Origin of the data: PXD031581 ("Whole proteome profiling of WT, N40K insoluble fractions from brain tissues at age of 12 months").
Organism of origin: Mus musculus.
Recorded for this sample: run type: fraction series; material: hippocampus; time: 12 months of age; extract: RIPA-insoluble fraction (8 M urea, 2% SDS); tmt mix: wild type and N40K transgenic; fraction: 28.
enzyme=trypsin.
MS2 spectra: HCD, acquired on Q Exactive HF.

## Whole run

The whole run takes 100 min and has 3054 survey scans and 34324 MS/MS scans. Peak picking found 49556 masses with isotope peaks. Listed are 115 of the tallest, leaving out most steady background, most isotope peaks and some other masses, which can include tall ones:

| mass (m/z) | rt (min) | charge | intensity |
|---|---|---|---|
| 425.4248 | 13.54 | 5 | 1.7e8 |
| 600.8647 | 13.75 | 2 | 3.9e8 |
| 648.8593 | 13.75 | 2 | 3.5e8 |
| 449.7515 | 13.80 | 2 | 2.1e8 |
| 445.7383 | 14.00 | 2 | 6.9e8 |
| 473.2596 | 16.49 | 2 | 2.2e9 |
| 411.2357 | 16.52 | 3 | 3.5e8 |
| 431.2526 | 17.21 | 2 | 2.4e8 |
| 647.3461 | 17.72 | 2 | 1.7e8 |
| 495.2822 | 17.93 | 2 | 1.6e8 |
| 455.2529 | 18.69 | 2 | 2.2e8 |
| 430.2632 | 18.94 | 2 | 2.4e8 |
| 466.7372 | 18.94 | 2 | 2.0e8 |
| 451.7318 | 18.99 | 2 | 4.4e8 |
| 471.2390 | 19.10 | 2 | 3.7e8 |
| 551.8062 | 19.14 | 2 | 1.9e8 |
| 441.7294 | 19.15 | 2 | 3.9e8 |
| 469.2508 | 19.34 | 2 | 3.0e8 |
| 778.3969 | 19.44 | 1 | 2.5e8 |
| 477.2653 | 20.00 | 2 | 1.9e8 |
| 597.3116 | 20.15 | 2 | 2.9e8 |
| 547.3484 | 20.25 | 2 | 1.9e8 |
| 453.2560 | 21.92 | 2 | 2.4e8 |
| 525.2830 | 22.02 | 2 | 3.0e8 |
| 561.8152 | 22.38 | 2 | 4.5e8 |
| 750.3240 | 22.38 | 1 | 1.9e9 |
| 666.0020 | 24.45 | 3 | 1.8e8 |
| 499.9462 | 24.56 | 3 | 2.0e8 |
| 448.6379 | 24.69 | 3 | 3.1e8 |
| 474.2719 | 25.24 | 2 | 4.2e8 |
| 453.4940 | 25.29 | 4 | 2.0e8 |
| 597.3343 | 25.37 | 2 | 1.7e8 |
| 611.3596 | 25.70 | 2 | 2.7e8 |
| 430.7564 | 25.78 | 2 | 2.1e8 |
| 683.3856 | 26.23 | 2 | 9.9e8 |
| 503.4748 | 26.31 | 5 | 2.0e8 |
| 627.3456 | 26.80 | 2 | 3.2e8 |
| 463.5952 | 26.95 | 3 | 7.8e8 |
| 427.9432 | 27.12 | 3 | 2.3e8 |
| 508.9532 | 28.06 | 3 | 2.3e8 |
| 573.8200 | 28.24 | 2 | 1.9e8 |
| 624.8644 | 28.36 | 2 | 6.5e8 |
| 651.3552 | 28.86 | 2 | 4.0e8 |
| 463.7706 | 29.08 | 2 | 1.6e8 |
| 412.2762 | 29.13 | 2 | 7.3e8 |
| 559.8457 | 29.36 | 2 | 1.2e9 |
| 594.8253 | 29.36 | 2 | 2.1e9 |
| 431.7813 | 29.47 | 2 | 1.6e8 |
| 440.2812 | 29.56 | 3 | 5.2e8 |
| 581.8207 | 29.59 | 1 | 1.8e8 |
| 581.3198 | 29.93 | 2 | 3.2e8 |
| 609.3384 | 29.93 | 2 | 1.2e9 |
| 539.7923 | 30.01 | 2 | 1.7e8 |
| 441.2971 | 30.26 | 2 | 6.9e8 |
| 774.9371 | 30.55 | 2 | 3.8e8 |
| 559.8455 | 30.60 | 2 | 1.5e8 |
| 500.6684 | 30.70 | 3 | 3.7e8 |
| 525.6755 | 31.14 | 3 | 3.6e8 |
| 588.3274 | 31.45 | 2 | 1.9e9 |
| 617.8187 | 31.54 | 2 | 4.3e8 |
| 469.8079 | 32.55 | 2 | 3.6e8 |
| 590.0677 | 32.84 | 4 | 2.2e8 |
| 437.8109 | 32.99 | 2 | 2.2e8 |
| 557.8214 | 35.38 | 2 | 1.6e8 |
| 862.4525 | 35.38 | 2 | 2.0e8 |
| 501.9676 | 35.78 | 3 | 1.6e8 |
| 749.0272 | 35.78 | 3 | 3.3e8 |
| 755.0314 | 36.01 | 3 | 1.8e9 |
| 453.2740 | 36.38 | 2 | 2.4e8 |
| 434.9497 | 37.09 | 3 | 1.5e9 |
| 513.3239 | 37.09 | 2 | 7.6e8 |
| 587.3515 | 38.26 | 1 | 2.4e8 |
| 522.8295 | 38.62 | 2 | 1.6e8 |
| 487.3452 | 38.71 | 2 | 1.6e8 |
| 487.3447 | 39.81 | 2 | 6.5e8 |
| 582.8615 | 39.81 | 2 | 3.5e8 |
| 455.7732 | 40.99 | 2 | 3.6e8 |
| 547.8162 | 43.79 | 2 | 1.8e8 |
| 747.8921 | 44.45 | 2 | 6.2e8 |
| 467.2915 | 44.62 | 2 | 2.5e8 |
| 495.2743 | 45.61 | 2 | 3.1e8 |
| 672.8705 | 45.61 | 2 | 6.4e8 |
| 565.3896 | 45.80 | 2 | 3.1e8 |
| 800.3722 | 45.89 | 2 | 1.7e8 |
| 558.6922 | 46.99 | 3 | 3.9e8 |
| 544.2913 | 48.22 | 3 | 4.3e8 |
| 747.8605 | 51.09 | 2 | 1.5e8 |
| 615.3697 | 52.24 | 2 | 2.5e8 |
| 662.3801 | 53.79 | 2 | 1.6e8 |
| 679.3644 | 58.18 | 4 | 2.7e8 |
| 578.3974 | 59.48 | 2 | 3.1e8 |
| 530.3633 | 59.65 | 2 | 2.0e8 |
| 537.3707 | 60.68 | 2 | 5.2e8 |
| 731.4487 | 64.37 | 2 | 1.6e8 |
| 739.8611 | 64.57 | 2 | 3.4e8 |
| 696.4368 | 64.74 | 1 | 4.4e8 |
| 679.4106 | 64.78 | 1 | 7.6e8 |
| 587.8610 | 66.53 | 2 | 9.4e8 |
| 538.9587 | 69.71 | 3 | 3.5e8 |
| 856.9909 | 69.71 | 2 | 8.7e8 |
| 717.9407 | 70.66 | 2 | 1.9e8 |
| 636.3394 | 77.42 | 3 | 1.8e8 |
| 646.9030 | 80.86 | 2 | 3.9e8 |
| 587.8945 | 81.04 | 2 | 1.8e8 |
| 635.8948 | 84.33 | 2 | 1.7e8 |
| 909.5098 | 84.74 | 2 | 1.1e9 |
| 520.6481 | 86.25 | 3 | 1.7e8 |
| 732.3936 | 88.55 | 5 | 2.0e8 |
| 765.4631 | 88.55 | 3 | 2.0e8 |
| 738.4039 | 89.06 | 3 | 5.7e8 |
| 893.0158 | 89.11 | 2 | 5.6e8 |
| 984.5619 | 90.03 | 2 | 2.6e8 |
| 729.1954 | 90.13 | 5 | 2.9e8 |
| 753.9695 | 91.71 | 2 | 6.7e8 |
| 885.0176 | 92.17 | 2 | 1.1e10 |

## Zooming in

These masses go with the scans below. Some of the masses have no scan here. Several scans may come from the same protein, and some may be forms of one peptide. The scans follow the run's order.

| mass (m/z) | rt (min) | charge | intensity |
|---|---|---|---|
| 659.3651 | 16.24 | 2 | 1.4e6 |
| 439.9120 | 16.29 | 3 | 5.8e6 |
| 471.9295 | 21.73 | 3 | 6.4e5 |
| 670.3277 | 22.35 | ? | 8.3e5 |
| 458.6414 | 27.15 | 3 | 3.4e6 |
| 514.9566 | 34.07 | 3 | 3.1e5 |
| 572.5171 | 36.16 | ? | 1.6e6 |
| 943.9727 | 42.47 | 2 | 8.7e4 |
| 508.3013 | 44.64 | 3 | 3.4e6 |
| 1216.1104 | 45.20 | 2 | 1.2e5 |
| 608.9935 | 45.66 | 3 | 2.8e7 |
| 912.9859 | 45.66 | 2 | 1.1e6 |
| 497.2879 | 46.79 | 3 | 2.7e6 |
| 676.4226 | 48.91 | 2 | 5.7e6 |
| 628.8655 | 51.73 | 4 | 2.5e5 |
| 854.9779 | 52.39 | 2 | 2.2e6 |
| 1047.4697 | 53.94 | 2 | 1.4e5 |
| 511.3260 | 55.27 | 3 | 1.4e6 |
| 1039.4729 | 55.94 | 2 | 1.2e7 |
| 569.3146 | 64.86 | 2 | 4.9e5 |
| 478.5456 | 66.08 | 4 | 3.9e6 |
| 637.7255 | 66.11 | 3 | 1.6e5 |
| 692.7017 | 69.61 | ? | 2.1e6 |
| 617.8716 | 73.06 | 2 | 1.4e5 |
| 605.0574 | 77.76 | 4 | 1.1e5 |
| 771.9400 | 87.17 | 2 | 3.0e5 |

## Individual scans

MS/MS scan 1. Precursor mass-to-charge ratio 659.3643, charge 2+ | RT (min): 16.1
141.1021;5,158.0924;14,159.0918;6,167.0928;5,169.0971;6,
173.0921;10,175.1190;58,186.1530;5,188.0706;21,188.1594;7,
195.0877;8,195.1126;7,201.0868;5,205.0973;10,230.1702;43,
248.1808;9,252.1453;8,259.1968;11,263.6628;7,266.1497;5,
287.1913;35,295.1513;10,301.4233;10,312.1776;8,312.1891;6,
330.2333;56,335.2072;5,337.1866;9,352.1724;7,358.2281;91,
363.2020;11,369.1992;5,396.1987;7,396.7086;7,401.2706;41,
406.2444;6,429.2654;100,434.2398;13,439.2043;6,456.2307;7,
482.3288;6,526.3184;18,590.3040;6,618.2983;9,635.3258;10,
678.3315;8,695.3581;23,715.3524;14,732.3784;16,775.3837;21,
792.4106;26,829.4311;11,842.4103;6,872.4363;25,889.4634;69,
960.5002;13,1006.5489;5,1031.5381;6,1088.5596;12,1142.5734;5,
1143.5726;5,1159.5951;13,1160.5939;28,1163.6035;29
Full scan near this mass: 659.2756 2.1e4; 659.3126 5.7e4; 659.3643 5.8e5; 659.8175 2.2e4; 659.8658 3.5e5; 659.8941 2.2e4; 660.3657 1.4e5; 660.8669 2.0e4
Proposed peptides:
1. [+229.1629]-GAAPPPAASGHR, 99%
From: Microtubule-associated protein 1A (Map1a, Q9QYR6)
What each peak is:
| m/z | ion |
|---|---|
| 141.10 | internal-AP-CO |
| 158.09 | y1-NH3 |
| 167.09 | internal-GH-CO |
| 169.10 | internal-AP |
| 175.12 | y1 |
| 195.09 | internal-GH |
| 195.11 | internal-PP |
| 230.17 | cleaved tag |
| 259.20 | a1 |
| 266.15 | internal-APP |
| 287.19 | b1 |
| 295.15 | y2-NH3 |
| 312.18 | y2 |
| 330.23 | a2 |
| 337.19 | internal-AAPP |
| 352.17 | y3-NH3 |
| 358.23 | b2 |
| 363.20 | internal-APPP |
| 369.20 | y3 |
| 396.71 | y8 2+ |
| 401.27 | a3 |
| 429.27 | b3 |
| 434.24 | internal-PPPAA |
| 439.20 | y4-NH3 |
| 456.23 | y4 |
| 526.32 | b4 |
| 678.33 | y7-NH3 |
| 695.36 | y7 |
| 775.38 | y8-NH3 |
| 792.41 | y8 |
| 872.44 | y9-NH3 |
| 889.46 | y9 |
| 960.50 | y10 |
| 1006.55 | b10 |
| 1031.54 | y11 |

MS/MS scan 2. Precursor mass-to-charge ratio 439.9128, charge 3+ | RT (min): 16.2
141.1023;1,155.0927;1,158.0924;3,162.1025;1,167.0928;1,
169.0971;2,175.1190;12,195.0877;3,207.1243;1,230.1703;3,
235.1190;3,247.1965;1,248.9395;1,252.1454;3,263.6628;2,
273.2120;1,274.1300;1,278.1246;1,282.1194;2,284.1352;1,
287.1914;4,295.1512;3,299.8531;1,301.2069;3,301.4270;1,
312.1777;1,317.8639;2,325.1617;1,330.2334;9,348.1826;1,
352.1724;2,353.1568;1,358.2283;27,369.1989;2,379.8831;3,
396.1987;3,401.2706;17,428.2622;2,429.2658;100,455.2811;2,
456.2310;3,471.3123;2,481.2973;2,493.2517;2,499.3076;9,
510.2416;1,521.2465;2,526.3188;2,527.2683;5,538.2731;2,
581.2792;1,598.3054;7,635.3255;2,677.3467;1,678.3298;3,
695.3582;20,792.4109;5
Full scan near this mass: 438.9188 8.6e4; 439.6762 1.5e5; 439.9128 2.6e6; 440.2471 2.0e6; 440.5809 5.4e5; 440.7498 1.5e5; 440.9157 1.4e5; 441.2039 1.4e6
Same neutral mass as scan 1, at another charge and at about the same time. The peaks in common include that scan's b3, b4, y1, y2, y3, y4, y7 and y8.
Proposed peptides:
1. [+229.1629]-GAAPPPAASGHR, 99%
From: Microtubule-associated protein 1A (Map1a, Q9QYR6)
What each peak is:
| m/z | ion |
|---|---|
| 141.10 | internal-AP-CO |
| 158.09 | y1-NH3 |
| 167.09 | internal-GH-CO |
| 169.10 | internal-AP |
| 175.12 | y1 |
| 195.09 | internal-GH |
| 230.17 | cleaved tag |
| 282.12 | internal-SGH |
| 287.19 | b1 |
| 295.15 | y2-NH3 |
| 312.18 | y2 |
| 330.23 | a2 |
| 348.18 | y7 2+ |
| 352.17 | y3-NH3 |
| 353.16 | internal-ASGH |
| 358.23 | b2 |
| 369.20 | y3 |
| 401.27 | a3 |
| 429.27 | b3 |
| 456.23 | y4 |
| 510.24 | y5-NH3 |
| 521.25 | internal-PAASGH |
| 526.32 | b4 |
| 527.27 | y5 |
| 581.28 | y6-NH3 |
| 598.31 | y6 |
| 677.35 | y7-H2O |
| 678.33 | y7-NH3 |
| 695.36 | y7 |
| 792.41 | y8 |

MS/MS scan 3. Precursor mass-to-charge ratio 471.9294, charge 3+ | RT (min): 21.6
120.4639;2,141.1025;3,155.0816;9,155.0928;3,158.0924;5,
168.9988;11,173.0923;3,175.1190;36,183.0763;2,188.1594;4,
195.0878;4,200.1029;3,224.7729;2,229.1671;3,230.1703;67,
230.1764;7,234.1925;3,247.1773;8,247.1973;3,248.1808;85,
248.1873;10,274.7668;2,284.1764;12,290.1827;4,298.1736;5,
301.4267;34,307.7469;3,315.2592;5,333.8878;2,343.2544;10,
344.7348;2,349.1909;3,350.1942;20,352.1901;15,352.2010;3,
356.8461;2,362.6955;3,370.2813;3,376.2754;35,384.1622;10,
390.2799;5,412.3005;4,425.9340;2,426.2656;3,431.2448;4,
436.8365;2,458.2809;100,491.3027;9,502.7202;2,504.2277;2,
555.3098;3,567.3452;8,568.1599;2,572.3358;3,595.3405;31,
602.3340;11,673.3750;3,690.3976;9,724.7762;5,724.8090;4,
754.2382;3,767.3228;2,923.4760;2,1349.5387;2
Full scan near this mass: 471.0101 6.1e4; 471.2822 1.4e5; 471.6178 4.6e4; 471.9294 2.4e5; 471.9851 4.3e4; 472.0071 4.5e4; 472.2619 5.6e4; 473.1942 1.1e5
Proposed peptides:
1. [+229.1629]-LDHEAQDK[+229.1629], 99%
From: Protocadherin Fat 3 (Fat3, Q8BNA6)
What each peak is:
| m/z | ion |
|---|---|
| 230.17 | cleaved tag |
| 298.17 | b3 2+ |
| 315.26 | a1 |
| 343.25 | b1 |
| 362.70 | b4 2+ |
| 376.28 | y1 |
| 458.28 | b2 |
| 491.30 | y2 |
| 567.35 | a3 |
| 595.34 | b3 |
| 602.33 | y3-NH3 |
| 673.38 | y4-NH3 |
| 690.40 | y4 |
| 923.48 | b6 |

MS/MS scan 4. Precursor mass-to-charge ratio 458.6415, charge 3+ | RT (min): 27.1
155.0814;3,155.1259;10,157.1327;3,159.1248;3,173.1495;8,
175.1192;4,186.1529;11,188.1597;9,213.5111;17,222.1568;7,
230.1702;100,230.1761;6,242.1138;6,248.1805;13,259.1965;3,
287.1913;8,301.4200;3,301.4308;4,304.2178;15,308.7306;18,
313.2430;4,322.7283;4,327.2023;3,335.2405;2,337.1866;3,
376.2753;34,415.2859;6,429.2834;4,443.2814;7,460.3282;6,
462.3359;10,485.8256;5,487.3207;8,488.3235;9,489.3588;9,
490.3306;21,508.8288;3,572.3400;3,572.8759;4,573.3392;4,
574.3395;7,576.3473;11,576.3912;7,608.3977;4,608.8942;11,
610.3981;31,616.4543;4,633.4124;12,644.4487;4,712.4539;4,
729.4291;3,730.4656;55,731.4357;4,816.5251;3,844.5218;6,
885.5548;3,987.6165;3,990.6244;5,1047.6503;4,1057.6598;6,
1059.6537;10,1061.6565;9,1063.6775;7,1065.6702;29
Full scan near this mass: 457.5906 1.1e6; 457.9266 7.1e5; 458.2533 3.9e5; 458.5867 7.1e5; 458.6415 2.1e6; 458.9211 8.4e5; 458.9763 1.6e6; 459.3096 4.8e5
Proposed peptides:
1. [+229.1629]-GK[+229.1629]PGSIK[+229.1629], 99%
From: Purkinje cell protein 4-like protein 1 (Pcp4l1, Q6W8Q3)
What each peak is:
| m/z | ion |
|---|---|
| 230.17 | cleaved tag |
| 242.11 | internal-PGS |
| 259.20 | a1 |
| 287.19 | b1 |
| 322.73 | b2 2+ |
| 376.28 | y1 |
| 443.28 | b5 2+ |
| 489.36 | y2 |
| 576.39 | y3 |
| 616.45 | a2 |
| 633.41 | y4 |
| 644.45 | b2 |
| 712.45 | y5-H2O |
| 730.47 | y5 |
| 885.55 | b5 |

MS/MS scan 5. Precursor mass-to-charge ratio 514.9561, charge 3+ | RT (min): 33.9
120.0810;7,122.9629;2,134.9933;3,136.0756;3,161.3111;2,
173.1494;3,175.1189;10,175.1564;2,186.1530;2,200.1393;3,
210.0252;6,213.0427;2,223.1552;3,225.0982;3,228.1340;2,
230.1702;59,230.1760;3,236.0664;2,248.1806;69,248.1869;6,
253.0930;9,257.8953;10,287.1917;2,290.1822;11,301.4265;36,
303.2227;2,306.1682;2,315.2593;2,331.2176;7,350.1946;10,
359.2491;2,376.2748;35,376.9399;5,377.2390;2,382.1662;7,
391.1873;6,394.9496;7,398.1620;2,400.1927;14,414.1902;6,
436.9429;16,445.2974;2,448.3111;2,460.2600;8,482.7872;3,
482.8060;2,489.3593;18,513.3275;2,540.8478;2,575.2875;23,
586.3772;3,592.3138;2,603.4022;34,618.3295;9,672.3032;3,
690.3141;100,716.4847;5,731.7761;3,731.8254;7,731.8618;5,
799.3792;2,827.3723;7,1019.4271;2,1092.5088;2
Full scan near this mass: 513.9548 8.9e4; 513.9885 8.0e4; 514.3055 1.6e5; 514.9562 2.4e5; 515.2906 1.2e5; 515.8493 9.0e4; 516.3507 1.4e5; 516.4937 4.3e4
Proposed peptides:
1. [+229.1629]-TEN[+0.9840]DHINLK[+229.1629], 99%
From: Small ubiquitin-related modifier 3 (Sumo3, Q9Z172)
What each peak is:
| m/z | ion |
|---|---|
| 200.14 | internal-IN-CO |
| 225.10 | internal-DH-CO |
| 228.13 | internal-IN |
| 230.17 | cleaved tag |
| 253.09 | internal-DH |
| 303.22 | a1 |
| 331.22 | b1 |
| 359.25 | y1-NH3 |
| 376.27 | y1 |
| 414.19 | b5 2+ |
| 460.26 | b2 |
| 489.36 | y2 |
| 575.29 | b3 |
| 586.38 | y3-NH3 |
| 603.40 | y3 |
| 672.30 | b4-H2O |
| 690.31 | b4 |
| 716.48 | y4 |
| 799.38 | a5 |
| 827.37 | b5 |

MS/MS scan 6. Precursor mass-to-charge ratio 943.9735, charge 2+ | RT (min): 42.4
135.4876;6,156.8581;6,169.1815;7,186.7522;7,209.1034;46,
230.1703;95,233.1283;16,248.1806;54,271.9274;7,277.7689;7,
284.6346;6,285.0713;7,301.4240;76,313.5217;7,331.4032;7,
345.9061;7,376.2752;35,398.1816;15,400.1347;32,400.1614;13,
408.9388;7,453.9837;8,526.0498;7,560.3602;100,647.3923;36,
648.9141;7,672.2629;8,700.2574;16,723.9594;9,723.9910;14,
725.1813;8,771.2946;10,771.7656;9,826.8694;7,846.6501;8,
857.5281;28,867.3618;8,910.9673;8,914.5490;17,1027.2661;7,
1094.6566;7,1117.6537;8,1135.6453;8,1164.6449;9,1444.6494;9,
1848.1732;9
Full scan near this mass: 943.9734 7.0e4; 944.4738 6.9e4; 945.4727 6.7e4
Proposed peptides: no reliable match

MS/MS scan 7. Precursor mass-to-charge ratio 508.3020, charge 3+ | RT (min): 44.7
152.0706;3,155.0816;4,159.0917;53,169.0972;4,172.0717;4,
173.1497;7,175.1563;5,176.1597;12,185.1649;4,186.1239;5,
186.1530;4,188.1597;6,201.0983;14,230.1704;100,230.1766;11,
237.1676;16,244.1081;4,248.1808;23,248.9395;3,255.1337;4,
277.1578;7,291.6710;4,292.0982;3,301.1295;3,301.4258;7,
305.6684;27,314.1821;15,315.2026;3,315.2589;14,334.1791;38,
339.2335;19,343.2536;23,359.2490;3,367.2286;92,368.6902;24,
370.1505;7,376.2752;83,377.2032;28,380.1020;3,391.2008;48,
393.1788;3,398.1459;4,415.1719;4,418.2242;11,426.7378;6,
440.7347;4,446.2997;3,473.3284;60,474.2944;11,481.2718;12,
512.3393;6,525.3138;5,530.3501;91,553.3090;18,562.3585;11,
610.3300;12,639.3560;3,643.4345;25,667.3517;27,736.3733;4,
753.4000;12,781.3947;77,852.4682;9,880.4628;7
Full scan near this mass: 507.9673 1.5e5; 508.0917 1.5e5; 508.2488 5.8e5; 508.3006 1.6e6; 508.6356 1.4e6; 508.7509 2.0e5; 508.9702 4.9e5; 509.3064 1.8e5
Proposed peptides:
1. [+229.1629]-HWGGNVLGPK[+229.1629], 99%
From: Large ribosomal subunit protein eL8 (Rpl7a, P12970)
What each peak is:
| m/z | ion |
|---|---|
| 155.08 | internal-GP |
| 159.09 | W immonium |
| 172.07 | internal-GN |
| 230.17 | cleaved tag |
| 237.17 | y2 2+ |
| 244.11 | internal-WG |
| 277.16 | b2 2+ |
| 301.13 | internal-WGG |
| 305.67 | b3 2+ |
| 334.18 | b4 2+ |
| 339.23 | a1 |
| 359.25 | y1-NH3 |
| 367.23 | b1 |
| 376.28 | y1 |
| 391.20 | b5 2+ |
| 415.17 | internal-WGGN |
| 440.73 | b6 2+ |
| 473.33 | y2 |
| 512.34 | y3-H2O |
| 525.31 | a2 |
| 530.35 | y3 |
| 553.31 | b2 |
| 610.33 | b3 |
| 639.36 | a4 |
| 643.43 | y4 |
| 667.35 | b4 |
| 753.40 | a5 |
| 781.39 | b5 |
| 852.47 | a6 |
| 880.46 | b6 |

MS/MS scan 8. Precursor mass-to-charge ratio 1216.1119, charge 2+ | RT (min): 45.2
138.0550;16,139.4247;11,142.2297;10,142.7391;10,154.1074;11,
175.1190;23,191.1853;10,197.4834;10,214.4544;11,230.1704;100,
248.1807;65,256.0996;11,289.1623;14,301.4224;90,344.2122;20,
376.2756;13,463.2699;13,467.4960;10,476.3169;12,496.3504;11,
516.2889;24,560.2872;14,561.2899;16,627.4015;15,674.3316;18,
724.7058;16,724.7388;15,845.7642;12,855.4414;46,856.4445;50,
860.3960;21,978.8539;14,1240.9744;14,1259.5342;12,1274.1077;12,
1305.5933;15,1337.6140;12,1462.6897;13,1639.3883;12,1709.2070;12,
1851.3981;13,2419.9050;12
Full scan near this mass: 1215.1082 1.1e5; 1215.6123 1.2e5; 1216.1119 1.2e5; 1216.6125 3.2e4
Proposed peptides: unidentified

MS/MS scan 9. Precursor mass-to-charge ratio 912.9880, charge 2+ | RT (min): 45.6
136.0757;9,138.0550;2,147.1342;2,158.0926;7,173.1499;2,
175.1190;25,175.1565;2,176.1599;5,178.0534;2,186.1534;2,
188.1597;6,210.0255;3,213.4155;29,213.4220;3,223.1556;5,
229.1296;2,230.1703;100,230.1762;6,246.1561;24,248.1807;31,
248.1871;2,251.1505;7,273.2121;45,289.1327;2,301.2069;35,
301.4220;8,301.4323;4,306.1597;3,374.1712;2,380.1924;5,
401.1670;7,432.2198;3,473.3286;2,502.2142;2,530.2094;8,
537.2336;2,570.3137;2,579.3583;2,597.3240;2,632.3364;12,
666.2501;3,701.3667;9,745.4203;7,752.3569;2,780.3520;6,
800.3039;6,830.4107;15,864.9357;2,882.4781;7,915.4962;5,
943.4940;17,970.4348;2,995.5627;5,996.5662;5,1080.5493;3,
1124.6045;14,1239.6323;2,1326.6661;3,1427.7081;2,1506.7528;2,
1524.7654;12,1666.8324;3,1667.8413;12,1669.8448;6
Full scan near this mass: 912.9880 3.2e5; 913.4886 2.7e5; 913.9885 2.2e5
Proposed peptides:
1. [+229.1629]-APTSDEIHITVGEAR, 99%
From: Protein kinase C gamma type (Prkcg, P63318)
What each peak is:
| m/z | ion |
|---|---|
| 158.09 | y1-NH3 |
| 175.12 | y1 |
| 223.16 | internal-IH-CO |
| 229.13 | y2-NH3 |
| 230.17 | cleaved tag |
| 246.16 | y2 |
| 251.15 | internal-IH |
| 273.21 | a1 |
| 301.21 | b1 |
| 380.19 | internal-EIH |
| 401.17 | internal-PTSD |
| 432.22 | y4 |
| 530.21 | internal-PTSDE |
| 597.32 | b9 2+ |
| 632.34 | y6 |
| 701.37 | b5 |
| 745.42 | y7 |
| 830.41 | b6 |
| 882.48 | y8 |
| 915.50 | a7 |
| 943.49 | b7 |
| 995.56 | y9 |
| 996.57 | y9 13C |
| 1080.55 | b8 |
| 1124.60 | y10 |
| 1239.63 | y11 |
| 1326.67 | y12 |
| 1427.71 | y13 |
| 1506.75 | y14-H2O |
| 1524.77 | y14 |

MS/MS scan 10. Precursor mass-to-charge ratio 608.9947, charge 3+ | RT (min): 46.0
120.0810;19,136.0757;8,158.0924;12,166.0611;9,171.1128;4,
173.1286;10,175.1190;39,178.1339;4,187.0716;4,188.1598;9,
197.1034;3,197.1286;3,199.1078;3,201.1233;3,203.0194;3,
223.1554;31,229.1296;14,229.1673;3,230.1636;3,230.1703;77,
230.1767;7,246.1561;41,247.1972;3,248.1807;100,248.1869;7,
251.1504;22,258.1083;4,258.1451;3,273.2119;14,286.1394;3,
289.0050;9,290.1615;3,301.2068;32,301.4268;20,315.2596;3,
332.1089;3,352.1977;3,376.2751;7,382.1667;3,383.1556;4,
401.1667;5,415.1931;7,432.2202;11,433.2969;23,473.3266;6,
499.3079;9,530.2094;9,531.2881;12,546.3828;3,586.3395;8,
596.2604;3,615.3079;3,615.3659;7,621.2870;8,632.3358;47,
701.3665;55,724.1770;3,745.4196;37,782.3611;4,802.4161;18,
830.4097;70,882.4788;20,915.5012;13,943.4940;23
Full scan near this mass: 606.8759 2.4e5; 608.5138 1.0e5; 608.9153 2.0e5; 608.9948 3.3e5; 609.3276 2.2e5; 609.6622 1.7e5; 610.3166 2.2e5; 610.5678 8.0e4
Same neutral mass as scan 9, in a different charge state and at about the same time. Recurring here: scan 9's b6, b7, y1, y2, y4, y6, y7 and y8.
Proposed peptides:
1. [+229.1629]-APTSDEIHITVGEAR, 99%
From: Protein kinase C gamma type (Prkcg, P63318)
What each peak is:
| m/z | ion |
|---|---|
| 158.09 | y1-NH3 |
| 171.11 | internal-PT-CO |
| 173.13 | internal-TV-CO |
| 175.12 | y1 |
| 187.07 | internal-GE |
| 199.11 | internal-PT |
| 201.12 | internal-TV |
| 223.16 | internal-IH-CO |
| 229.13 | y2-NH3 |
| 230.17 | cleaved tag |
| 246.16 | y2 |
| 251.15 | internal-IH |
| 258.11 | internal-GEA |
| 258.15 | internal-TVG |
| 273.21 | a1 |
| 286.14 | internal-PTS |
| 301.21 | b1 |
| 332.11 | internal-SDE |
| 352.20 | internal-HIT |
| 401.17 | internal-PTSD |
| 415.19 | y4-NH3 |
| 432.22 | y4 |
| 499.31 | b3 |
| 530.21 | internal-PTSDE |
| 531.29 | y5 |
| 586.34 | b4 |
| 615.31 | y6-NH3 |
| 632.34 | y6 |
| 701.37 | b5 |
| 745.42 | y7 |
| 802.42 | a6 |
| 830.41 | b6 |
| 882.48 | y8 |
| 915.50 | a7 |
| 943.49 | b7 |

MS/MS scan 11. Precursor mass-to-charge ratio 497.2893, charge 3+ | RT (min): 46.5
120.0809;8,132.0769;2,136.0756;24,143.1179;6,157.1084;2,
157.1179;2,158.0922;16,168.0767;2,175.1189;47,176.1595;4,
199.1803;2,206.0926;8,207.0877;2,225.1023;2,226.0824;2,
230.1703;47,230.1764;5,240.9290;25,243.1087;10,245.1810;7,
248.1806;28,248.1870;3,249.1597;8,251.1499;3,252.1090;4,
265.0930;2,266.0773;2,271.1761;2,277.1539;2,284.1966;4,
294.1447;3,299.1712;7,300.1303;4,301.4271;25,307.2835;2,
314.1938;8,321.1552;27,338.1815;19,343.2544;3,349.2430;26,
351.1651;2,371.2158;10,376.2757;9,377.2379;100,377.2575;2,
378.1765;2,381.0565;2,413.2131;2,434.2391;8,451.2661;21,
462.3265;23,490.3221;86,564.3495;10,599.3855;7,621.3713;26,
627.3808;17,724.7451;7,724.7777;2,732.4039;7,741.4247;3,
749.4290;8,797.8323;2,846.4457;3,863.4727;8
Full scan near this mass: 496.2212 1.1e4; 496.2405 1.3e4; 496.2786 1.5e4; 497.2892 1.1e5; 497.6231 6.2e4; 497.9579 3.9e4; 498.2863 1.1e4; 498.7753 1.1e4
Proposed peptides:
1. [+229.1629]-FLHNQGIIYR, 99%
From: Protein kinase C gamma type (Prkcg, P63318)
What each peak is:
| m/z | ion |
|---|---|
| 120.08 | F immonium |
| 136.08 | Y immonium |
| 157.11 | y1-H2O |
| 158.09 | y1-NH3 |
| 175.12 | y1 |
| 230.17 | cleaved tag |
| 243.11 | internal-NQ |
| 249.16 | internal-IY-CO |
| 251.15 | internal-LH |
| 252.11 | internal-HN |
| 277.15 | internal-IY |
| 284.20 | internal-GII |
| 299.17 | internal-QGI |
| 300.13 | internal-NQG |
| 314.19 | b3 2+ |
| 321.16 | y2-NH3 |
| 338.18 | y2 |
| 349.24 | a1 |
| 371.22 | b4 2+ |
| 377.24 | b1 |
| 413.21 | internal-NQGI |
| 434.24 | y3-NH3 |
| 451.27 | y3 |
| 462.33 | a2 |
| 490.32 | b2 |
| 564.35 | y4 |
| 599.39 | a3 |
| 621.37 | y5 |
| 627.38 | b3 |
| 732.40 | y6-NH3 |
| 741.42 | b4 |
| 749.43 | y6 |
| 846.45 | y7-NH3 |
| 863.47 | y7 |

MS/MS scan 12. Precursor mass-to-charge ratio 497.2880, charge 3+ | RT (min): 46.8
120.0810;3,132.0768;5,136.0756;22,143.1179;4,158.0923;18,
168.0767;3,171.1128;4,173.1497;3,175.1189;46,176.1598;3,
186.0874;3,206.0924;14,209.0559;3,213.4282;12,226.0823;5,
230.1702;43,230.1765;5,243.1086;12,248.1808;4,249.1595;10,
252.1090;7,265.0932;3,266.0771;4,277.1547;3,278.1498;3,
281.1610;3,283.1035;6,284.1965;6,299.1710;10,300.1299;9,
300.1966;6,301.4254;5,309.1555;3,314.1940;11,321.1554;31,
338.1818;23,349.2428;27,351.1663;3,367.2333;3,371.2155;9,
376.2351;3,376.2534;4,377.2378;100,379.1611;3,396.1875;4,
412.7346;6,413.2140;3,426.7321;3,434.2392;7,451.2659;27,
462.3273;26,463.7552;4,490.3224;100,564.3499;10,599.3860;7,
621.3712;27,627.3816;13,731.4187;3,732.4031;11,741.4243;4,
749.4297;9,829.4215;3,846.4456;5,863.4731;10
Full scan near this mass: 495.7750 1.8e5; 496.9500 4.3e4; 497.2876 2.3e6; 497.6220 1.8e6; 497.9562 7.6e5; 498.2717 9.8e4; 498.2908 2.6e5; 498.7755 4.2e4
The same precursor as scan 11 and at about the same time. Shared peaks include that scan's b4 2+, y1, y2, y3, y4, y5, y6 and y7.
Proposed peptides:
1. [+229.1629]-FLHNQGIIYR, 99%
From: Protein kinase C gamma type (Prkcg, P63318)
What each peak is:
| m/z | ion |
|---|---|
| 120.08 | F immonium |
| 136.08 | Y immonium |
| 143.12 | internal-GI-CO |
| 158.09 | y1-NH3 |
| 171.11 | internal-GI |
| 175.12 | y1 |
| 186.09 | internal-QG |
| 230.17 | cleaved tag |
| 243.11 | internal-NQ |
| 249.16 | internal-IY-CO |
| 252.11 | internal-HN |
| 277.15 | internal-IY |
| 284.20 | internal-GII |
| 299.17 | internal-QGI |
| 300.13 | internal-NQG |
| 314.19 | b3 2+ |
| 321.16 | y2-NH3 |
| 338.18 | y2 |
| 349.24 | a1 |
| 371.22 | b4 2+ |
| 377.24 | b1 |
| 413.21 | internal-NQGI |
| 426.73 | b5-NH3 2+ |
| 434.24 | y3-NH3 |
| 451.27 | y3 |
| 462.33 | a2 |
| 463.76 | b6 2+ |
| 490.32 | b2 |
| 564.35 | y4 |
| 599.39 | a3 |
| 621.37 | y5 |
| 627.38 | b3 |
| 732.40 | y6-NH3 |
| 741.42 | b4 |
| 749.43 | y6 |
| 846.45 | y7-NH3 |
| 863.47 | y7 |

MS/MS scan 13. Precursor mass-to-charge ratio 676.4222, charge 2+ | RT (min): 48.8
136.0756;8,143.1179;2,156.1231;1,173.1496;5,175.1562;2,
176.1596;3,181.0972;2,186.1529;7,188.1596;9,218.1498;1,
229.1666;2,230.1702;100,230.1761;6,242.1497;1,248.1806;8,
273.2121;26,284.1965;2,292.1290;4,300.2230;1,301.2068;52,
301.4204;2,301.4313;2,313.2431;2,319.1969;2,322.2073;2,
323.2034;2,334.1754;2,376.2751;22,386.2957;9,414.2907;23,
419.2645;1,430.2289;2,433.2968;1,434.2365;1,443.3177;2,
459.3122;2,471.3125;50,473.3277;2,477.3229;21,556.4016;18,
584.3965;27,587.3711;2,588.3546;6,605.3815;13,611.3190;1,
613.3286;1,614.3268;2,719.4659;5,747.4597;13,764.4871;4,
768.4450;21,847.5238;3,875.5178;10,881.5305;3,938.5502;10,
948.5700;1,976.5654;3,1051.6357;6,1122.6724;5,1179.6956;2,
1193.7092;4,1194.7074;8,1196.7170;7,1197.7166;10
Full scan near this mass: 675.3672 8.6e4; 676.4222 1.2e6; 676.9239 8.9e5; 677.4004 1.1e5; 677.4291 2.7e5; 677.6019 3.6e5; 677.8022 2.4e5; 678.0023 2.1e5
Proposed peptides:
1. [+229.1629]-ALGIYQTK[+229.1629], 99%
From: Kinesin light chain 1 (Klc1, O88447)
What each peak is:
| m/z | ion |
|---|---|
| 136.08 | Y immonium |
| 230.17 | cleaved tag |
| 273.21 | a1 |
| 284.20 | internal-LGI |
| 292.13 | internal-YQ |
| 301.21 | b1 |
| 334.18 | internal-GIY |
| 376.28 | y1 |
| 386.30 | a2 |
| 414.29 | b2 |
| 443.32 | a3 |
| 459.31 | y2-H2O |
| 471.31 | b3 |
| 477.32 | y2 |
| 556.40 | a4 |
| 584.40 | b4 |
| 587.37 | y3-H2O |
| 588.35 | y3-NH3 |
| 605.38 | y3 |
| 719.47 | a5 |
| 747.46 | b5 |
| 768.45 | y4 |
| 847.52 | a6 |
| 875.52 | b6 |
| 881.53 | y5 |
| 938.55 | y6 |
| 948.57 | a7 |
| 976.57 | b7 |
| 1051.64 | y7 |

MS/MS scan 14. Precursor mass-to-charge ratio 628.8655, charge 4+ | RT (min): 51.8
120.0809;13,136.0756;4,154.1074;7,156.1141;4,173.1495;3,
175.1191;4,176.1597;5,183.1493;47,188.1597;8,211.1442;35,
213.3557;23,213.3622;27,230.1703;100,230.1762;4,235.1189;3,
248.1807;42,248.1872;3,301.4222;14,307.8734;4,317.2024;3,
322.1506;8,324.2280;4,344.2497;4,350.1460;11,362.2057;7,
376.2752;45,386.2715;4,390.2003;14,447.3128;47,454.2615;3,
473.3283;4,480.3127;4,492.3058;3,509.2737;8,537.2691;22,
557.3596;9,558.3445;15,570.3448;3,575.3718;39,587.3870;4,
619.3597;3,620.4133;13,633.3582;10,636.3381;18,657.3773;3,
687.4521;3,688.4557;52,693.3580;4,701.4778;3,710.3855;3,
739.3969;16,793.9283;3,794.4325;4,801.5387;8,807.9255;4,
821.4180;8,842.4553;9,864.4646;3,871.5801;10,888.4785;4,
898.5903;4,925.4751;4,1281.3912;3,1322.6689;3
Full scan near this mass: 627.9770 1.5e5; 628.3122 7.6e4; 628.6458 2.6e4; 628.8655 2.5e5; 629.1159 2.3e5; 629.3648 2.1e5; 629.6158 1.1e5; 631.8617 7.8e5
Proposed peptides:
1. [+229.1629]-C[+57.0215]FVGQSK[+229.1629]PDHPLLQAK[+229.1629], 99%
From: SLIT and NTRK-like protein 2 (Slitrk2, Q810C0)
What each peak is:
| m/z | ion |
|---|---|
| 120.08 | F immonium |
| 183.15 | internal-PL-CO |
| 211.14 | internal-PL |
| 230.17 | cleaved tag |
| 235.12 | internal-HP |
| 324.23 | internal-PLL |
| 350.15 | internal-PDH |
| 362.21 | a1 |
| 376.28 | y1 |
| 390.20 | b1 |
| 447.31 | y2 |
| 509.27 | a2 |
| 537.27 | b2 |
| 557.36 | y3-H2O |
| 558.34 | y3-NH3 |
| 570.34 | internal-K[+229.1629]PD |
| 575.37 | y3 |
| 633.36 | b7 2+ |
| 636.34 | b3 |
| 657.38 | internal-SK[+229.1629]PD |
| 688.46 | y4 |
| 693.36 | b4 |
| 739.40 | b9 2+ |
| 801.54 | y5 |
| 807.93 | b10 2+ |
| 821.42 | b5 |
| 898.59 | y6 |

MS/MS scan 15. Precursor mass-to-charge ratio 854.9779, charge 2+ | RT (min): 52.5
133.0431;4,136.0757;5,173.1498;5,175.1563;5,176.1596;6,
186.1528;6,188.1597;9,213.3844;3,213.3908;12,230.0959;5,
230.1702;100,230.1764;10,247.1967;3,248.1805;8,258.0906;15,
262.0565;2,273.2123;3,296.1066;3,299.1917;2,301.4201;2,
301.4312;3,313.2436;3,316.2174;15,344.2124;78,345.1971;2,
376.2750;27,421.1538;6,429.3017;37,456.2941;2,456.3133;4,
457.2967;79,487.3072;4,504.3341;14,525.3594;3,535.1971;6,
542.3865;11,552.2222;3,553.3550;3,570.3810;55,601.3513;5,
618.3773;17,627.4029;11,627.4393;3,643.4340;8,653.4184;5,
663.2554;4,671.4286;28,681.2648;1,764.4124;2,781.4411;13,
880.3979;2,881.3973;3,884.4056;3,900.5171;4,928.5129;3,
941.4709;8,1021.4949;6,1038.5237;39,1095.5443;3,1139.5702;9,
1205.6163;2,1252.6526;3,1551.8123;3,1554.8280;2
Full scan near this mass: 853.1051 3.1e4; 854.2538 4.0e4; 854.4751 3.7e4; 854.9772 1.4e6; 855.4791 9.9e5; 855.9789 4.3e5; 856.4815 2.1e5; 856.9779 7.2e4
Proposed peptides:
1. [+229.1629]-NLLTPC[+57.0215]YNQK[+229.1629], 99%
From: Beta-hexosaminidase subunit beta (Hexb, P20060)
What each peak is:
| m/z | ion |
|---|---|
| 133.04 | C(cam) immonium |
| 136.08 | Y immonium |
| 230.10 | internal-PC[+57.0215]-CO |
| 230.17 | cleaved tag |
| 258.09 | internal-PC[+57.0215] |
| 316.22 | a1 |
| 344.21 | b1 |
| 376.28 | y1 |
| 421.15 | internal-PC[+57.0215]Y |
| 429.30 | a2 |
| 457.30 | b2 |
| 487.31 | y2-NH3 |
| 504.33 | y2 |
| 535.20 | internal-PC[+57.0215]YN |
| 542.39 | a3 |
| 553.36 | b3-NH3 |
| 570.38 | b3 |
| 601.35 | y3-NH3 |
| 618.38 | y3 |
| 643.43 | a4 |
| 653.42 | b4-H2O |
| 663.26 | internal-PC[+57.0215]YNQ |
| 671.43 | b4 |
| 764.41 | y4-NH3 |
| 781.44 | y4 |
| 900.52 | a6 |
| 928.51 | b6 |
| 941.47 | y5 |
| 1021.49 | y6-NH3 |
| 1038.52 | y6 |
| 1139.57 | y7 |
| 1205.62 | b8 |
| 1252.65 | y8 |

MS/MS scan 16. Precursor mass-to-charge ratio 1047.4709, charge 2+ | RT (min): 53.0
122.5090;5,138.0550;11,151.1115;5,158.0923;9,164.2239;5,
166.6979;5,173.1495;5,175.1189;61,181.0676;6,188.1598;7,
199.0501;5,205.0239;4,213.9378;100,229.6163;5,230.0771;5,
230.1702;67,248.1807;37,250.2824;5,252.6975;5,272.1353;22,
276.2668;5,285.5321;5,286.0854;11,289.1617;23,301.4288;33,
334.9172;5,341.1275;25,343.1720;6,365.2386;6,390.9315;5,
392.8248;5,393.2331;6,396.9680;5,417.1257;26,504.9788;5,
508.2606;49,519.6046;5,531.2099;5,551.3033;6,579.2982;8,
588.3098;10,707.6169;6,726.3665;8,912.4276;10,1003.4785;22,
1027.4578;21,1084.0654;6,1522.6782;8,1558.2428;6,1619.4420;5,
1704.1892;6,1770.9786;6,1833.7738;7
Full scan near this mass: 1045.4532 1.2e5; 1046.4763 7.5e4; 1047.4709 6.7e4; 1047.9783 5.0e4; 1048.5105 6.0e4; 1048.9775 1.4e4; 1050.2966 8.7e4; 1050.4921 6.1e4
Proposed peptides:
1. [+229.1629]-YDAFGEDSSSAM[+15.9949]GIENR, 99%
From: Nucleolar protein 58 (Nop58, Q6DFW4)
What each peak is:
| m/z | ion |
|---|---|
| 158.09 | y1-NH3 |
| 175.12 | y1 |
| 230.17 | cleaved tag |
| 272.14 | y2-NH3 |
| 289.16 | y2 |
| 365.24 | a1 |
| 393.23 | b1 |
| 508.26 | b2 |
| 551.30 | a3 |
| 579.30 | b3 |
| 588.31 | y5 |
| 726.37 | b4 |
| 912.43 | b6 |
| 1003.48 | y10-CH4SO |
| 1027.46 | b7 |
| 1522.68 | y15-CH4SO |

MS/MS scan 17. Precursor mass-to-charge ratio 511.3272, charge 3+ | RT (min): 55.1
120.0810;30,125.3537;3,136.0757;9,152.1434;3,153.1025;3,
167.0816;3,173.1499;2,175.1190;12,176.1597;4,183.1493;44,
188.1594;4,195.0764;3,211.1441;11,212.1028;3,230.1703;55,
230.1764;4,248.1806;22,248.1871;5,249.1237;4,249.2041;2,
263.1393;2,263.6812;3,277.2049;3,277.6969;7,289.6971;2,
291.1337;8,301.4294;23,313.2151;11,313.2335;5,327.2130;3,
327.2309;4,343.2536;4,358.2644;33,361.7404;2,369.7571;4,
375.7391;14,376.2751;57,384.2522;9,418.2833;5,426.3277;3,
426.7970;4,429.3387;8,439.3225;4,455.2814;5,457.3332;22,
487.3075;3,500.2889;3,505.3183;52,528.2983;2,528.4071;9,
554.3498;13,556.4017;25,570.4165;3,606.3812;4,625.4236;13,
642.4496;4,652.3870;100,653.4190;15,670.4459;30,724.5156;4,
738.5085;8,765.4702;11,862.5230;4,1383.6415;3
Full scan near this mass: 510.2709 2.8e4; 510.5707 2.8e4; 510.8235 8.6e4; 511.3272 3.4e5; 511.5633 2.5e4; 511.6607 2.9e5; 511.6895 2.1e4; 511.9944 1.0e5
Proposed peptides:
1. K[+229.1629]VVNPLFEK[+229.1629], 60%
2. [+229.1629]-KVVNPLFEK[+229.1629], 40%
The peaks do not settle the modification site.
From: Large ribosomal subunit protein eL8 (Rpl7a, P12970)
What each peak is for the first candidate:
| m/z | ion |
|---|---|
| 120.08 | F immonium |
| 183.15 | internal-PL-CO |
| 211.14 | internal-PL |
| 212.10 | internal-NP |
| 230.17 | cleaved tag |
| 327.21 | b4-NH3 2+ |
| 358.26 | y1-H2O |
| 375.74 | b5-NH3 2+ |
| 376.28 | y1 |
| 384.25 | b5 2+ |
| 429.34 | a2 |
| 439.32 | b2-H2O |
| 457.33 | b2 |
| 487.31 | y2-H2O |
| 505.32 | y2 |
| 528.41 | a3 |
| 556.40 | b3 |
| 642.45 | a4 |
| 652.39 | y3 |
| 653.42 | b4-NH3 |
| 670.45 | b4 |
| 765.47 | y4 |
| 862.52 | y5 |

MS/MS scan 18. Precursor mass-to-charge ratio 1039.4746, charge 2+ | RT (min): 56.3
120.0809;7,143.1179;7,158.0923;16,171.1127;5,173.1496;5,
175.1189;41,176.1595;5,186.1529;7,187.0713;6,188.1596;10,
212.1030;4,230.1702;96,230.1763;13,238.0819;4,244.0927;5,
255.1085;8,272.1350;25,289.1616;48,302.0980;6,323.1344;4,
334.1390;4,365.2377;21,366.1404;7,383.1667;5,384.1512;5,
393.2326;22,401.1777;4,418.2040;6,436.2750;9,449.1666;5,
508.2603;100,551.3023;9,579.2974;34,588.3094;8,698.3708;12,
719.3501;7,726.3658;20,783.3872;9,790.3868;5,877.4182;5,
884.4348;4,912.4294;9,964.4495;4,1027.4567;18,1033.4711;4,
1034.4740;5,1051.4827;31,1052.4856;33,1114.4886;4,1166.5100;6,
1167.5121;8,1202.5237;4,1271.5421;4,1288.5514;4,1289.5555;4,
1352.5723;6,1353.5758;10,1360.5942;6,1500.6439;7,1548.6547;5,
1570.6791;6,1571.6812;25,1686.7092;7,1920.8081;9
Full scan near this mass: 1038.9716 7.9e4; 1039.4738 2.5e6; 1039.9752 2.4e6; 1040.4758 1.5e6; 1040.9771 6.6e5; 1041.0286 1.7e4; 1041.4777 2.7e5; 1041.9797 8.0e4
Compared with scan 16, the neutral mass is about 15.99 Da lighter. Recurring here: that scan's b2, b3, b4, b6, b7, y1, y2 and y5.
Proposed peptides:
1. [+229.1629]-YDAFGEDSSSAMGIENR, 99%
From: Nucleolar protein 58 (Nop58, Q6DFW4)
What each peak is:
| m/z | ion |
|---|---|
| 120.08 | F immonium |
| 143.12 | internal-GI-CO |
| 158.09 | y1-NH3 |
| 171.11 | internal-GI |
| 175.12 | y1 |
| 187.07 | internal-DA |
| 230.17 | cleaved tag |
| 244.09 | internal-EN |
| 272.14 | y2-NH3 |
| 289.16 | y2 |
| 302.10 | internal-GED |
| 334.14 | internal-DAF |
| 365.24 | a1 |
| 393.23 | b1 |
| 401.18 | y3-NH3 |
| 418.20 | y3 |
| 449.17 | internal-FGED |
| 508.26 | b2 |
| 551.30 | a3 |
| 579.30 | b3 |
| 588.31 | y5 |
| 698.37 | a4 |
| 719.35 | y6 |
| 726.37 | b4 |
| 783.39 | b5 |
| 790.39 | y7 |
| 877.42 | y8 |
| 884.43 | a6 |
| 912.43 | b6 |
| 964.45 | y9 |
| 1027.46 | b7 |
| 1033.47 | y10-H2O |
| 1034.47 | y10-H2O 13C |
| 1051.48 | y10 |
| 1052.49 | y10 13C |
| 1114.49 | b8 |
| 1166.51 | y11 |
| 1167.51 | y11 13C |
| 1288.55 | b10 |
| 1289.56 | b10 13C |
| 1352.57 | y13 |
| 1353.58 | y13 13C |
| 1570.68 | y15 |

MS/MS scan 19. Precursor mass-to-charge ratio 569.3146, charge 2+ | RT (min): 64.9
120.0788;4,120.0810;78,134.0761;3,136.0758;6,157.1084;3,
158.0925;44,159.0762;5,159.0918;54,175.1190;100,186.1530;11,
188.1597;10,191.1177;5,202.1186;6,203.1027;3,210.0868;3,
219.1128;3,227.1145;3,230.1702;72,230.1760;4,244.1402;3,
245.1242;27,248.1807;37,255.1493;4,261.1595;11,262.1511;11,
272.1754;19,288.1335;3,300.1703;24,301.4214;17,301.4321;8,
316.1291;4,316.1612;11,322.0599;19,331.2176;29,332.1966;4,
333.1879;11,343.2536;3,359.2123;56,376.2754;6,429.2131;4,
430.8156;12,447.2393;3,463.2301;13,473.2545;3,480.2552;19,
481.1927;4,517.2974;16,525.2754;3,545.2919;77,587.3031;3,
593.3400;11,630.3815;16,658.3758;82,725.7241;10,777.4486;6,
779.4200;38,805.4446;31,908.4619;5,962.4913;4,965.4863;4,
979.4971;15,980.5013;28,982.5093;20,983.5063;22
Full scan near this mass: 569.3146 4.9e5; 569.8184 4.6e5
Proposed peptides:
1. [+229.1629]-EWLFASR, 99%
From: Vacuolar protein sorting-associated protein 18 homolog (Vps18, Q8R307)
What each peak is:
| m/z | ion |
|---|---|
| 120.08 | F immonium |
| 157.11 | y1-H2O |
| 158.09 | y1-NH3 |
| 159.08 | internal-AS |
| 159.09 | W immonium |
| 175.12 | y1 |
| 191.12 | internal-FA-CO |
| 219.11 | internal-FA |
| 230.17 | cleaved tag |
| 244.14 | y2-H2O |
| 245.12 | y2-NH3 |
| 261.16 | internal-LF |
| 262.15 | y2 |
| 272.18 | internal-WL-CO |
| 300.17 | internal-WL |
| 316.16 | y3-NH3 |
| 331.22 | a1 |
| 332.20 | internal-LFA |
| 333.19 | y3 |
| 359.21 | b1 |
| 447.24 | internal-WLF |
| 463.23 | y4-NH3 |
| 480.26 | y4 |
| 517.30 | a2 |
| 545.29 | b2 |
| 593.34 | y5 |
| 630.38 | a3 |
| 658.38 | b3 |
| 777.45 | a4 |
| 779.42 | y6 |
| 805.44 | b4 |

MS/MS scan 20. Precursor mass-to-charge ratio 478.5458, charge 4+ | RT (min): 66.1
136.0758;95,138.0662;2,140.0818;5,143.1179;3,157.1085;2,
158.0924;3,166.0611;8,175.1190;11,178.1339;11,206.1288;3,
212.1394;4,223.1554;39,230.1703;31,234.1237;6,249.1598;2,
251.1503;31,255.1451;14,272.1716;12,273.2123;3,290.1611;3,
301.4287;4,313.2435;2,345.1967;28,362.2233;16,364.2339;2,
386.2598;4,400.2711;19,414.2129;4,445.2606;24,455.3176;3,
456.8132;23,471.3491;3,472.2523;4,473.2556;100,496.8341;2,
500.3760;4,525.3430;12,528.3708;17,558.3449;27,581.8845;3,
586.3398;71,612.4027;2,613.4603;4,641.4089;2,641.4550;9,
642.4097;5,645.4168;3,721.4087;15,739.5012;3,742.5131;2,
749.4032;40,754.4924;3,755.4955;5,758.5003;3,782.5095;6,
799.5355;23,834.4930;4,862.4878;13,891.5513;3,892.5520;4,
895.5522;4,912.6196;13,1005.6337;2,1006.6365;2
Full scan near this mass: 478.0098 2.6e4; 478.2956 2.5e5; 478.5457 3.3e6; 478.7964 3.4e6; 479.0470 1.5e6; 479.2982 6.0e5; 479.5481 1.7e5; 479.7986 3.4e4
Proposed peptides:
1. [+229.1629]-DQLYLHIGLK[+229.1629]PR, 99%
From: Neuroligin-1 (Nlgn1, Q99K10) (or a close relative)
What each peak is:
| m/z | ion |
|---|---|
| 136.08 | Y immonium |
| 157.11 | y1-H2O |
| 158.09 | y1-NH3 |
| 175.12 | y1 |
| 223.16 | internal-LH-CO |
| 230.17 | cleaved tag |
| 251.15 | internal-LH |
| 255.15 | y2-NH3 |
| 272.17 | y2 |
| 345.20 | b1 |
| 364.23 | internal-LHI |
| 400.27 | y5 2+ |
| 414.21 | internal-YLH |
| 445.26 | a2 |
| 455.32 | internal-K[+229.1629]P |
| 456.81 | y6 2+ |
| 471.35 | internal-LK[+229.1629] |
| 473.26 | b2 |
| 525.34 | y7 2+ |
| 528.37 | internal-GLK[+229.1629] |
| 558.34 | a3 |
| 581.88 | y8 2+ |
| 586.34 | b3 |
| 612.40 | y3-NH3 |
| 641.46 | internal-IGLK[+229.1629] |
| 721.41 | a4 |
| 742.51 | y4 |
| 749.40 | b4 |
| 782.51 | y5-NH3 |
| 799.54 | y5 |
| 834.49 | a5 |
| 862.49 | b5 |
| 912.62 | y6 |

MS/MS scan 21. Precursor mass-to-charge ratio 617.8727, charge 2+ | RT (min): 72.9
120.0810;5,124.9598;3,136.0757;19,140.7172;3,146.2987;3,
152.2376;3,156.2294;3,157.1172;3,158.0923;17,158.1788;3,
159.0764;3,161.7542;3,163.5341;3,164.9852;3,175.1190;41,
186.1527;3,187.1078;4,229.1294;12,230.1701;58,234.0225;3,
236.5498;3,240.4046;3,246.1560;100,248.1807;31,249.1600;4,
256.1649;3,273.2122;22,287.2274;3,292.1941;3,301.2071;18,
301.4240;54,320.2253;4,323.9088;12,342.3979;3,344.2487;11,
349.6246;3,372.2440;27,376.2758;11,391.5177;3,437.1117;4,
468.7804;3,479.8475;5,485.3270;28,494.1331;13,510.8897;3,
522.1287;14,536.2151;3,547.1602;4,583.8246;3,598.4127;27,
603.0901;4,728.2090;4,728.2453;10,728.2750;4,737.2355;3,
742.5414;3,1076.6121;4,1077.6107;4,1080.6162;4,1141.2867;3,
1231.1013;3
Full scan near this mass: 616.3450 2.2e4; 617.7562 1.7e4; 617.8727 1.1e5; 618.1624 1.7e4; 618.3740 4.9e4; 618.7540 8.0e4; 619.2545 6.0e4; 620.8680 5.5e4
Proposed peptides:
1. [+229.1629]-AALLYLDAR, 95%
From: Atrial natriuretic peptide receptor 2 (Npr2, Q6VVW5)
What each peak is:
| m/z | ion |
|---|---|
| 136.08 | Y immonium |
| 158.09 | y1-NH3 |
| 175.12 | y1 |
| 229.13 | y2-NH3 |
| 230.17 | cleaved tag |
| 246.16 | y2 |
| 273.21 | a1 |
| 301.21 | b1 |
| 344.25 | a2 |
| 372.24 | b2 |
| 485.33 | b3 |
| 598.41 | b4 |

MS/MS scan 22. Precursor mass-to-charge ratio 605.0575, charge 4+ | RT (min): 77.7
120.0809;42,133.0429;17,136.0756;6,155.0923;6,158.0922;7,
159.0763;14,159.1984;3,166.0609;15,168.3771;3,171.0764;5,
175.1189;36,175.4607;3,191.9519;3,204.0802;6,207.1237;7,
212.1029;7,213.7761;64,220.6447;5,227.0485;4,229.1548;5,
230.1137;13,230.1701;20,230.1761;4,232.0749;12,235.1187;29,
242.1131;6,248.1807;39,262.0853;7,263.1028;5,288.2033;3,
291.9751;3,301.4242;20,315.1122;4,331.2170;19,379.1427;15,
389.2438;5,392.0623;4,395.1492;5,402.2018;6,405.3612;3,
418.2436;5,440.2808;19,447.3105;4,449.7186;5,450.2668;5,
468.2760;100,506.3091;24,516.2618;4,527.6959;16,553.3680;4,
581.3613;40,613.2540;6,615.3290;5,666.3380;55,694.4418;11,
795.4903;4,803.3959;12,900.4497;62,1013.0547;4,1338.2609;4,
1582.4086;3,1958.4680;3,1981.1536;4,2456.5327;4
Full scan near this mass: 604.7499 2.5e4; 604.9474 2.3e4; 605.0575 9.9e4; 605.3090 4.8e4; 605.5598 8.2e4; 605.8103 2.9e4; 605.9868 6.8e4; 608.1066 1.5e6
Proposed peptides:
1. [+229.1629]-THLLTC[+57.0215]ATGAFDPHC[+57.0215]AFIR, 99%
From: Semaphorin-3E (Sema3e, P70275)
What each peak is:
| m/z | ion |
|---|---|
| 120.08 | F immonium |
| 133.04 | C(cam) immonium |
| 158.09 | y1-NH3 |
| 159.08 | internal-TG |
| 175.12 | y1 |
| 204.08 | internal-C[+57.0215]A-CO |
| 207.12 | internal-PH-CO |
| 212.10 | internal-ATG-H2O |
| 230.11 | internal-ATG |
| 230.17 | cleaved tag |
| 232.07 | internal-C[+57.0215]A |
| 235.12 | internal-PH |
| 262.09 | internal-TC[+57.0215] |
| 263.10 | internal-FD |
| 288.20 | y2 |
| 331.22 | b1 |
| 379.14 | internal-C[+57.0215]AF |
| 389.24 | b5-H2O 2+ |
| 395.15 | internal-PHC[+57.0215] |
| 402.20 | y6 2+ |
| 418.24 | y3-NH3 |
| 440.28 | a2 |
| 450.27 | b2-H2O |
| 468.28 | b2 |
| 506.31 | y4 |
| 553.37 | a3 |
| 581.36 | b3 |
| 613.25 | internal-PHC[+57.0215]AF |
| 666.34 | y5 |
| 694.44 | b4 |
| 795.49 | b5 |
| 803.40 | y6 |
| 900.45 | y7 |

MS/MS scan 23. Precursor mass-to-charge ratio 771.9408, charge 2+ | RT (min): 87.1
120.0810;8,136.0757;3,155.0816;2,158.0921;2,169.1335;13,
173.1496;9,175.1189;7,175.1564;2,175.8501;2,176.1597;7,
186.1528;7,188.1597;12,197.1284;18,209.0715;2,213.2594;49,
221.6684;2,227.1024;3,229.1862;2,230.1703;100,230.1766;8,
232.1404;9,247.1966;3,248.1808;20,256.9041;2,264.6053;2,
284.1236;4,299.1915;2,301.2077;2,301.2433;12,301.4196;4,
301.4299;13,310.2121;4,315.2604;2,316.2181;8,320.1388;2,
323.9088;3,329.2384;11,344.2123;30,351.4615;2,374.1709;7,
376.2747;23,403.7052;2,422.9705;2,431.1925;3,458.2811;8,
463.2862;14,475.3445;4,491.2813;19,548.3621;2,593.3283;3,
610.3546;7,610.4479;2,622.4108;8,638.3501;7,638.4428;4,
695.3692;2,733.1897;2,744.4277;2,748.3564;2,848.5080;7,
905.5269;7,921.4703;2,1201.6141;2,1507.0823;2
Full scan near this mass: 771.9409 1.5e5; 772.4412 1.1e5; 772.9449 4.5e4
Proposed peptides:
1. [+229.1629]-NFFGPEFVK[+229.1629], 99%
From: Tyrosine-protein phosphatase non-receptor type 13 (Ptpn13, Q64512)
What each peak is:
| m/z | ion |
|---|---|
| 120.08 | F immonium |
| 230.17 | cleaved tag |
| 284.12 | internal-GPE |
| 316.22 | a1 |
| 344.21 | b1 |
| 374.17 | internal-PEF |
| 376.27 | y1 |
| 431.19 | internal-FGPE |
| 463.29 | a2 |
| 475.34 | y2 |
| 491.28 | b2 |
| 610.35 | a3 |
| 622.41 | y3 |
| 638.35 | b3 |
| 695.37 | b4 |
| 848.51 | y5 |
| 905.53 | y6 |
| 921.47 | b6 |

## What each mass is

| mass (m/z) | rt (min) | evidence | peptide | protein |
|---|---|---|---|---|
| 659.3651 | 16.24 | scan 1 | [+229.1629]-GAAPPPAASGHR | Map1a |
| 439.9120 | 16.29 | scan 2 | [+229.1629]-GAAPPPAASGHR | Map1a |
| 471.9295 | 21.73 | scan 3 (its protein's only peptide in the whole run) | [+229.1629]-LDHEAQDK[+229.1629] | Fat3 (rests on one peptide) |
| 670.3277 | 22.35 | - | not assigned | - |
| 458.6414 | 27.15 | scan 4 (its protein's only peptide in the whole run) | [+229.1629]-GK[+229.1629]PGSIK[+229.1629] | Pcp4l1 (rests on one peptide) |
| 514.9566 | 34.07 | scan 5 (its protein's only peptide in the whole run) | [+229.1629]-TEN[+0.9840]DHINLK[+229.1629] | Sumo3 (rests on one peptide) |
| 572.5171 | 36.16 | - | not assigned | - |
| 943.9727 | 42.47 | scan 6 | not assigned | - |
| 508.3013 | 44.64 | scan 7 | [+229.1629]-HWGGNVLGPK[+229.1629] | Rpl7a |
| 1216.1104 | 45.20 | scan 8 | not assigned | - |
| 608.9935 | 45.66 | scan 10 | [+229.1629]-APTSDEIHITVGEAR | Prkcg |
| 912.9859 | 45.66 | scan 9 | [+229.1629]-APTSDEIHITVGEAR | Prkcg |
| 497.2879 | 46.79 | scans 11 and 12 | [+229.1629]-FLHNQGIIYR | Prkcg |
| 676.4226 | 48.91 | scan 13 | [+229.1629]-ALGIYQTK[+229.1629] | Klc1 |
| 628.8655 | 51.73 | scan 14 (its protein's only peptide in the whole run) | [+229.1629]-C[+57.0215]FVGQSK[+229.1629]PDHPLLQAK[+229.1629] | Slitrk2 (rests on one peptide) |
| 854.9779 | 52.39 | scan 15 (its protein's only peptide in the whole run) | [+229.1629]-NLLTPC[+57.0215]YNQK[+229.1629] | Hexb (rests on one peptide) |
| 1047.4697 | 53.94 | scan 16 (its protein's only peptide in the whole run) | [+229.1629]-YDAFGEDSSSAM[+15.9949]GIENR | Nop58 (rests on one peptide) |
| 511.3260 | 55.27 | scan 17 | K[+229.1629]VVNPLFEK[+229.1629] (site uncertain) | Rpl7a |
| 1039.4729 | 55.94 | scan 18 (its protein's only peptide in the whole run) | [+229.1629]-YDAFGEDSSSAMGIENR | Nop58 (rests on one peptide) |
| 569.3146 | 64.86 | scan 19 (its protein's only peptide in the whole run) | [+229.1629]-EWLFASR | Vps18 (rests on one peptide) |
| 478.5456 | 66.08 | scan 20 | [+229.1629]-DQLYLHIGLK[+229.1629]PR | Nlgn1 (or a close relative) |
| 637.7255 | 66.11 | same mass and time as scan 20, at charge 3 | [+229.1629]-DQLYLHIGLK[+229.1629]PR | Nlgn1 (or a close relative) |
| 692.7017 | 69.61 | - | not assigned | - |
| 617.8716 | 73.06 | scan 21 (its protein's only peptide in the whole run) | [+229.1629]-AALLYLDAR | Npr2 (rests on one peptide) |
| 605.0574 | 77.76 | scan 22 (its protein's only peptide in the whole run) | [+229.1629]-THLLTC[+57.0215]ATGAFDPHC[+57.0215]AFIR | Sema3e (rests on one peptide) |
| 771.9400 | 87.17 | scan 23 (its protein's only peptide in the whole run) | [+229.1629]-NFFGPEFVK[+229.1629] | Ptpn13 (rests on one peptide) |

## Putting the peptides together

- Scans 7 and 17: 2 peptides of Large ribosomal subunit protein eL8 (Rpl7a, P12970). These scans cover residues 26-34 and 236-245 of its 266 residues.
- Scans 9, 10, 11 and 12: 2 peptides of Protein kinase C gamma type (Prkcg, P63318). These scans cover residues 167-181 and 470-479 of its 697 residues.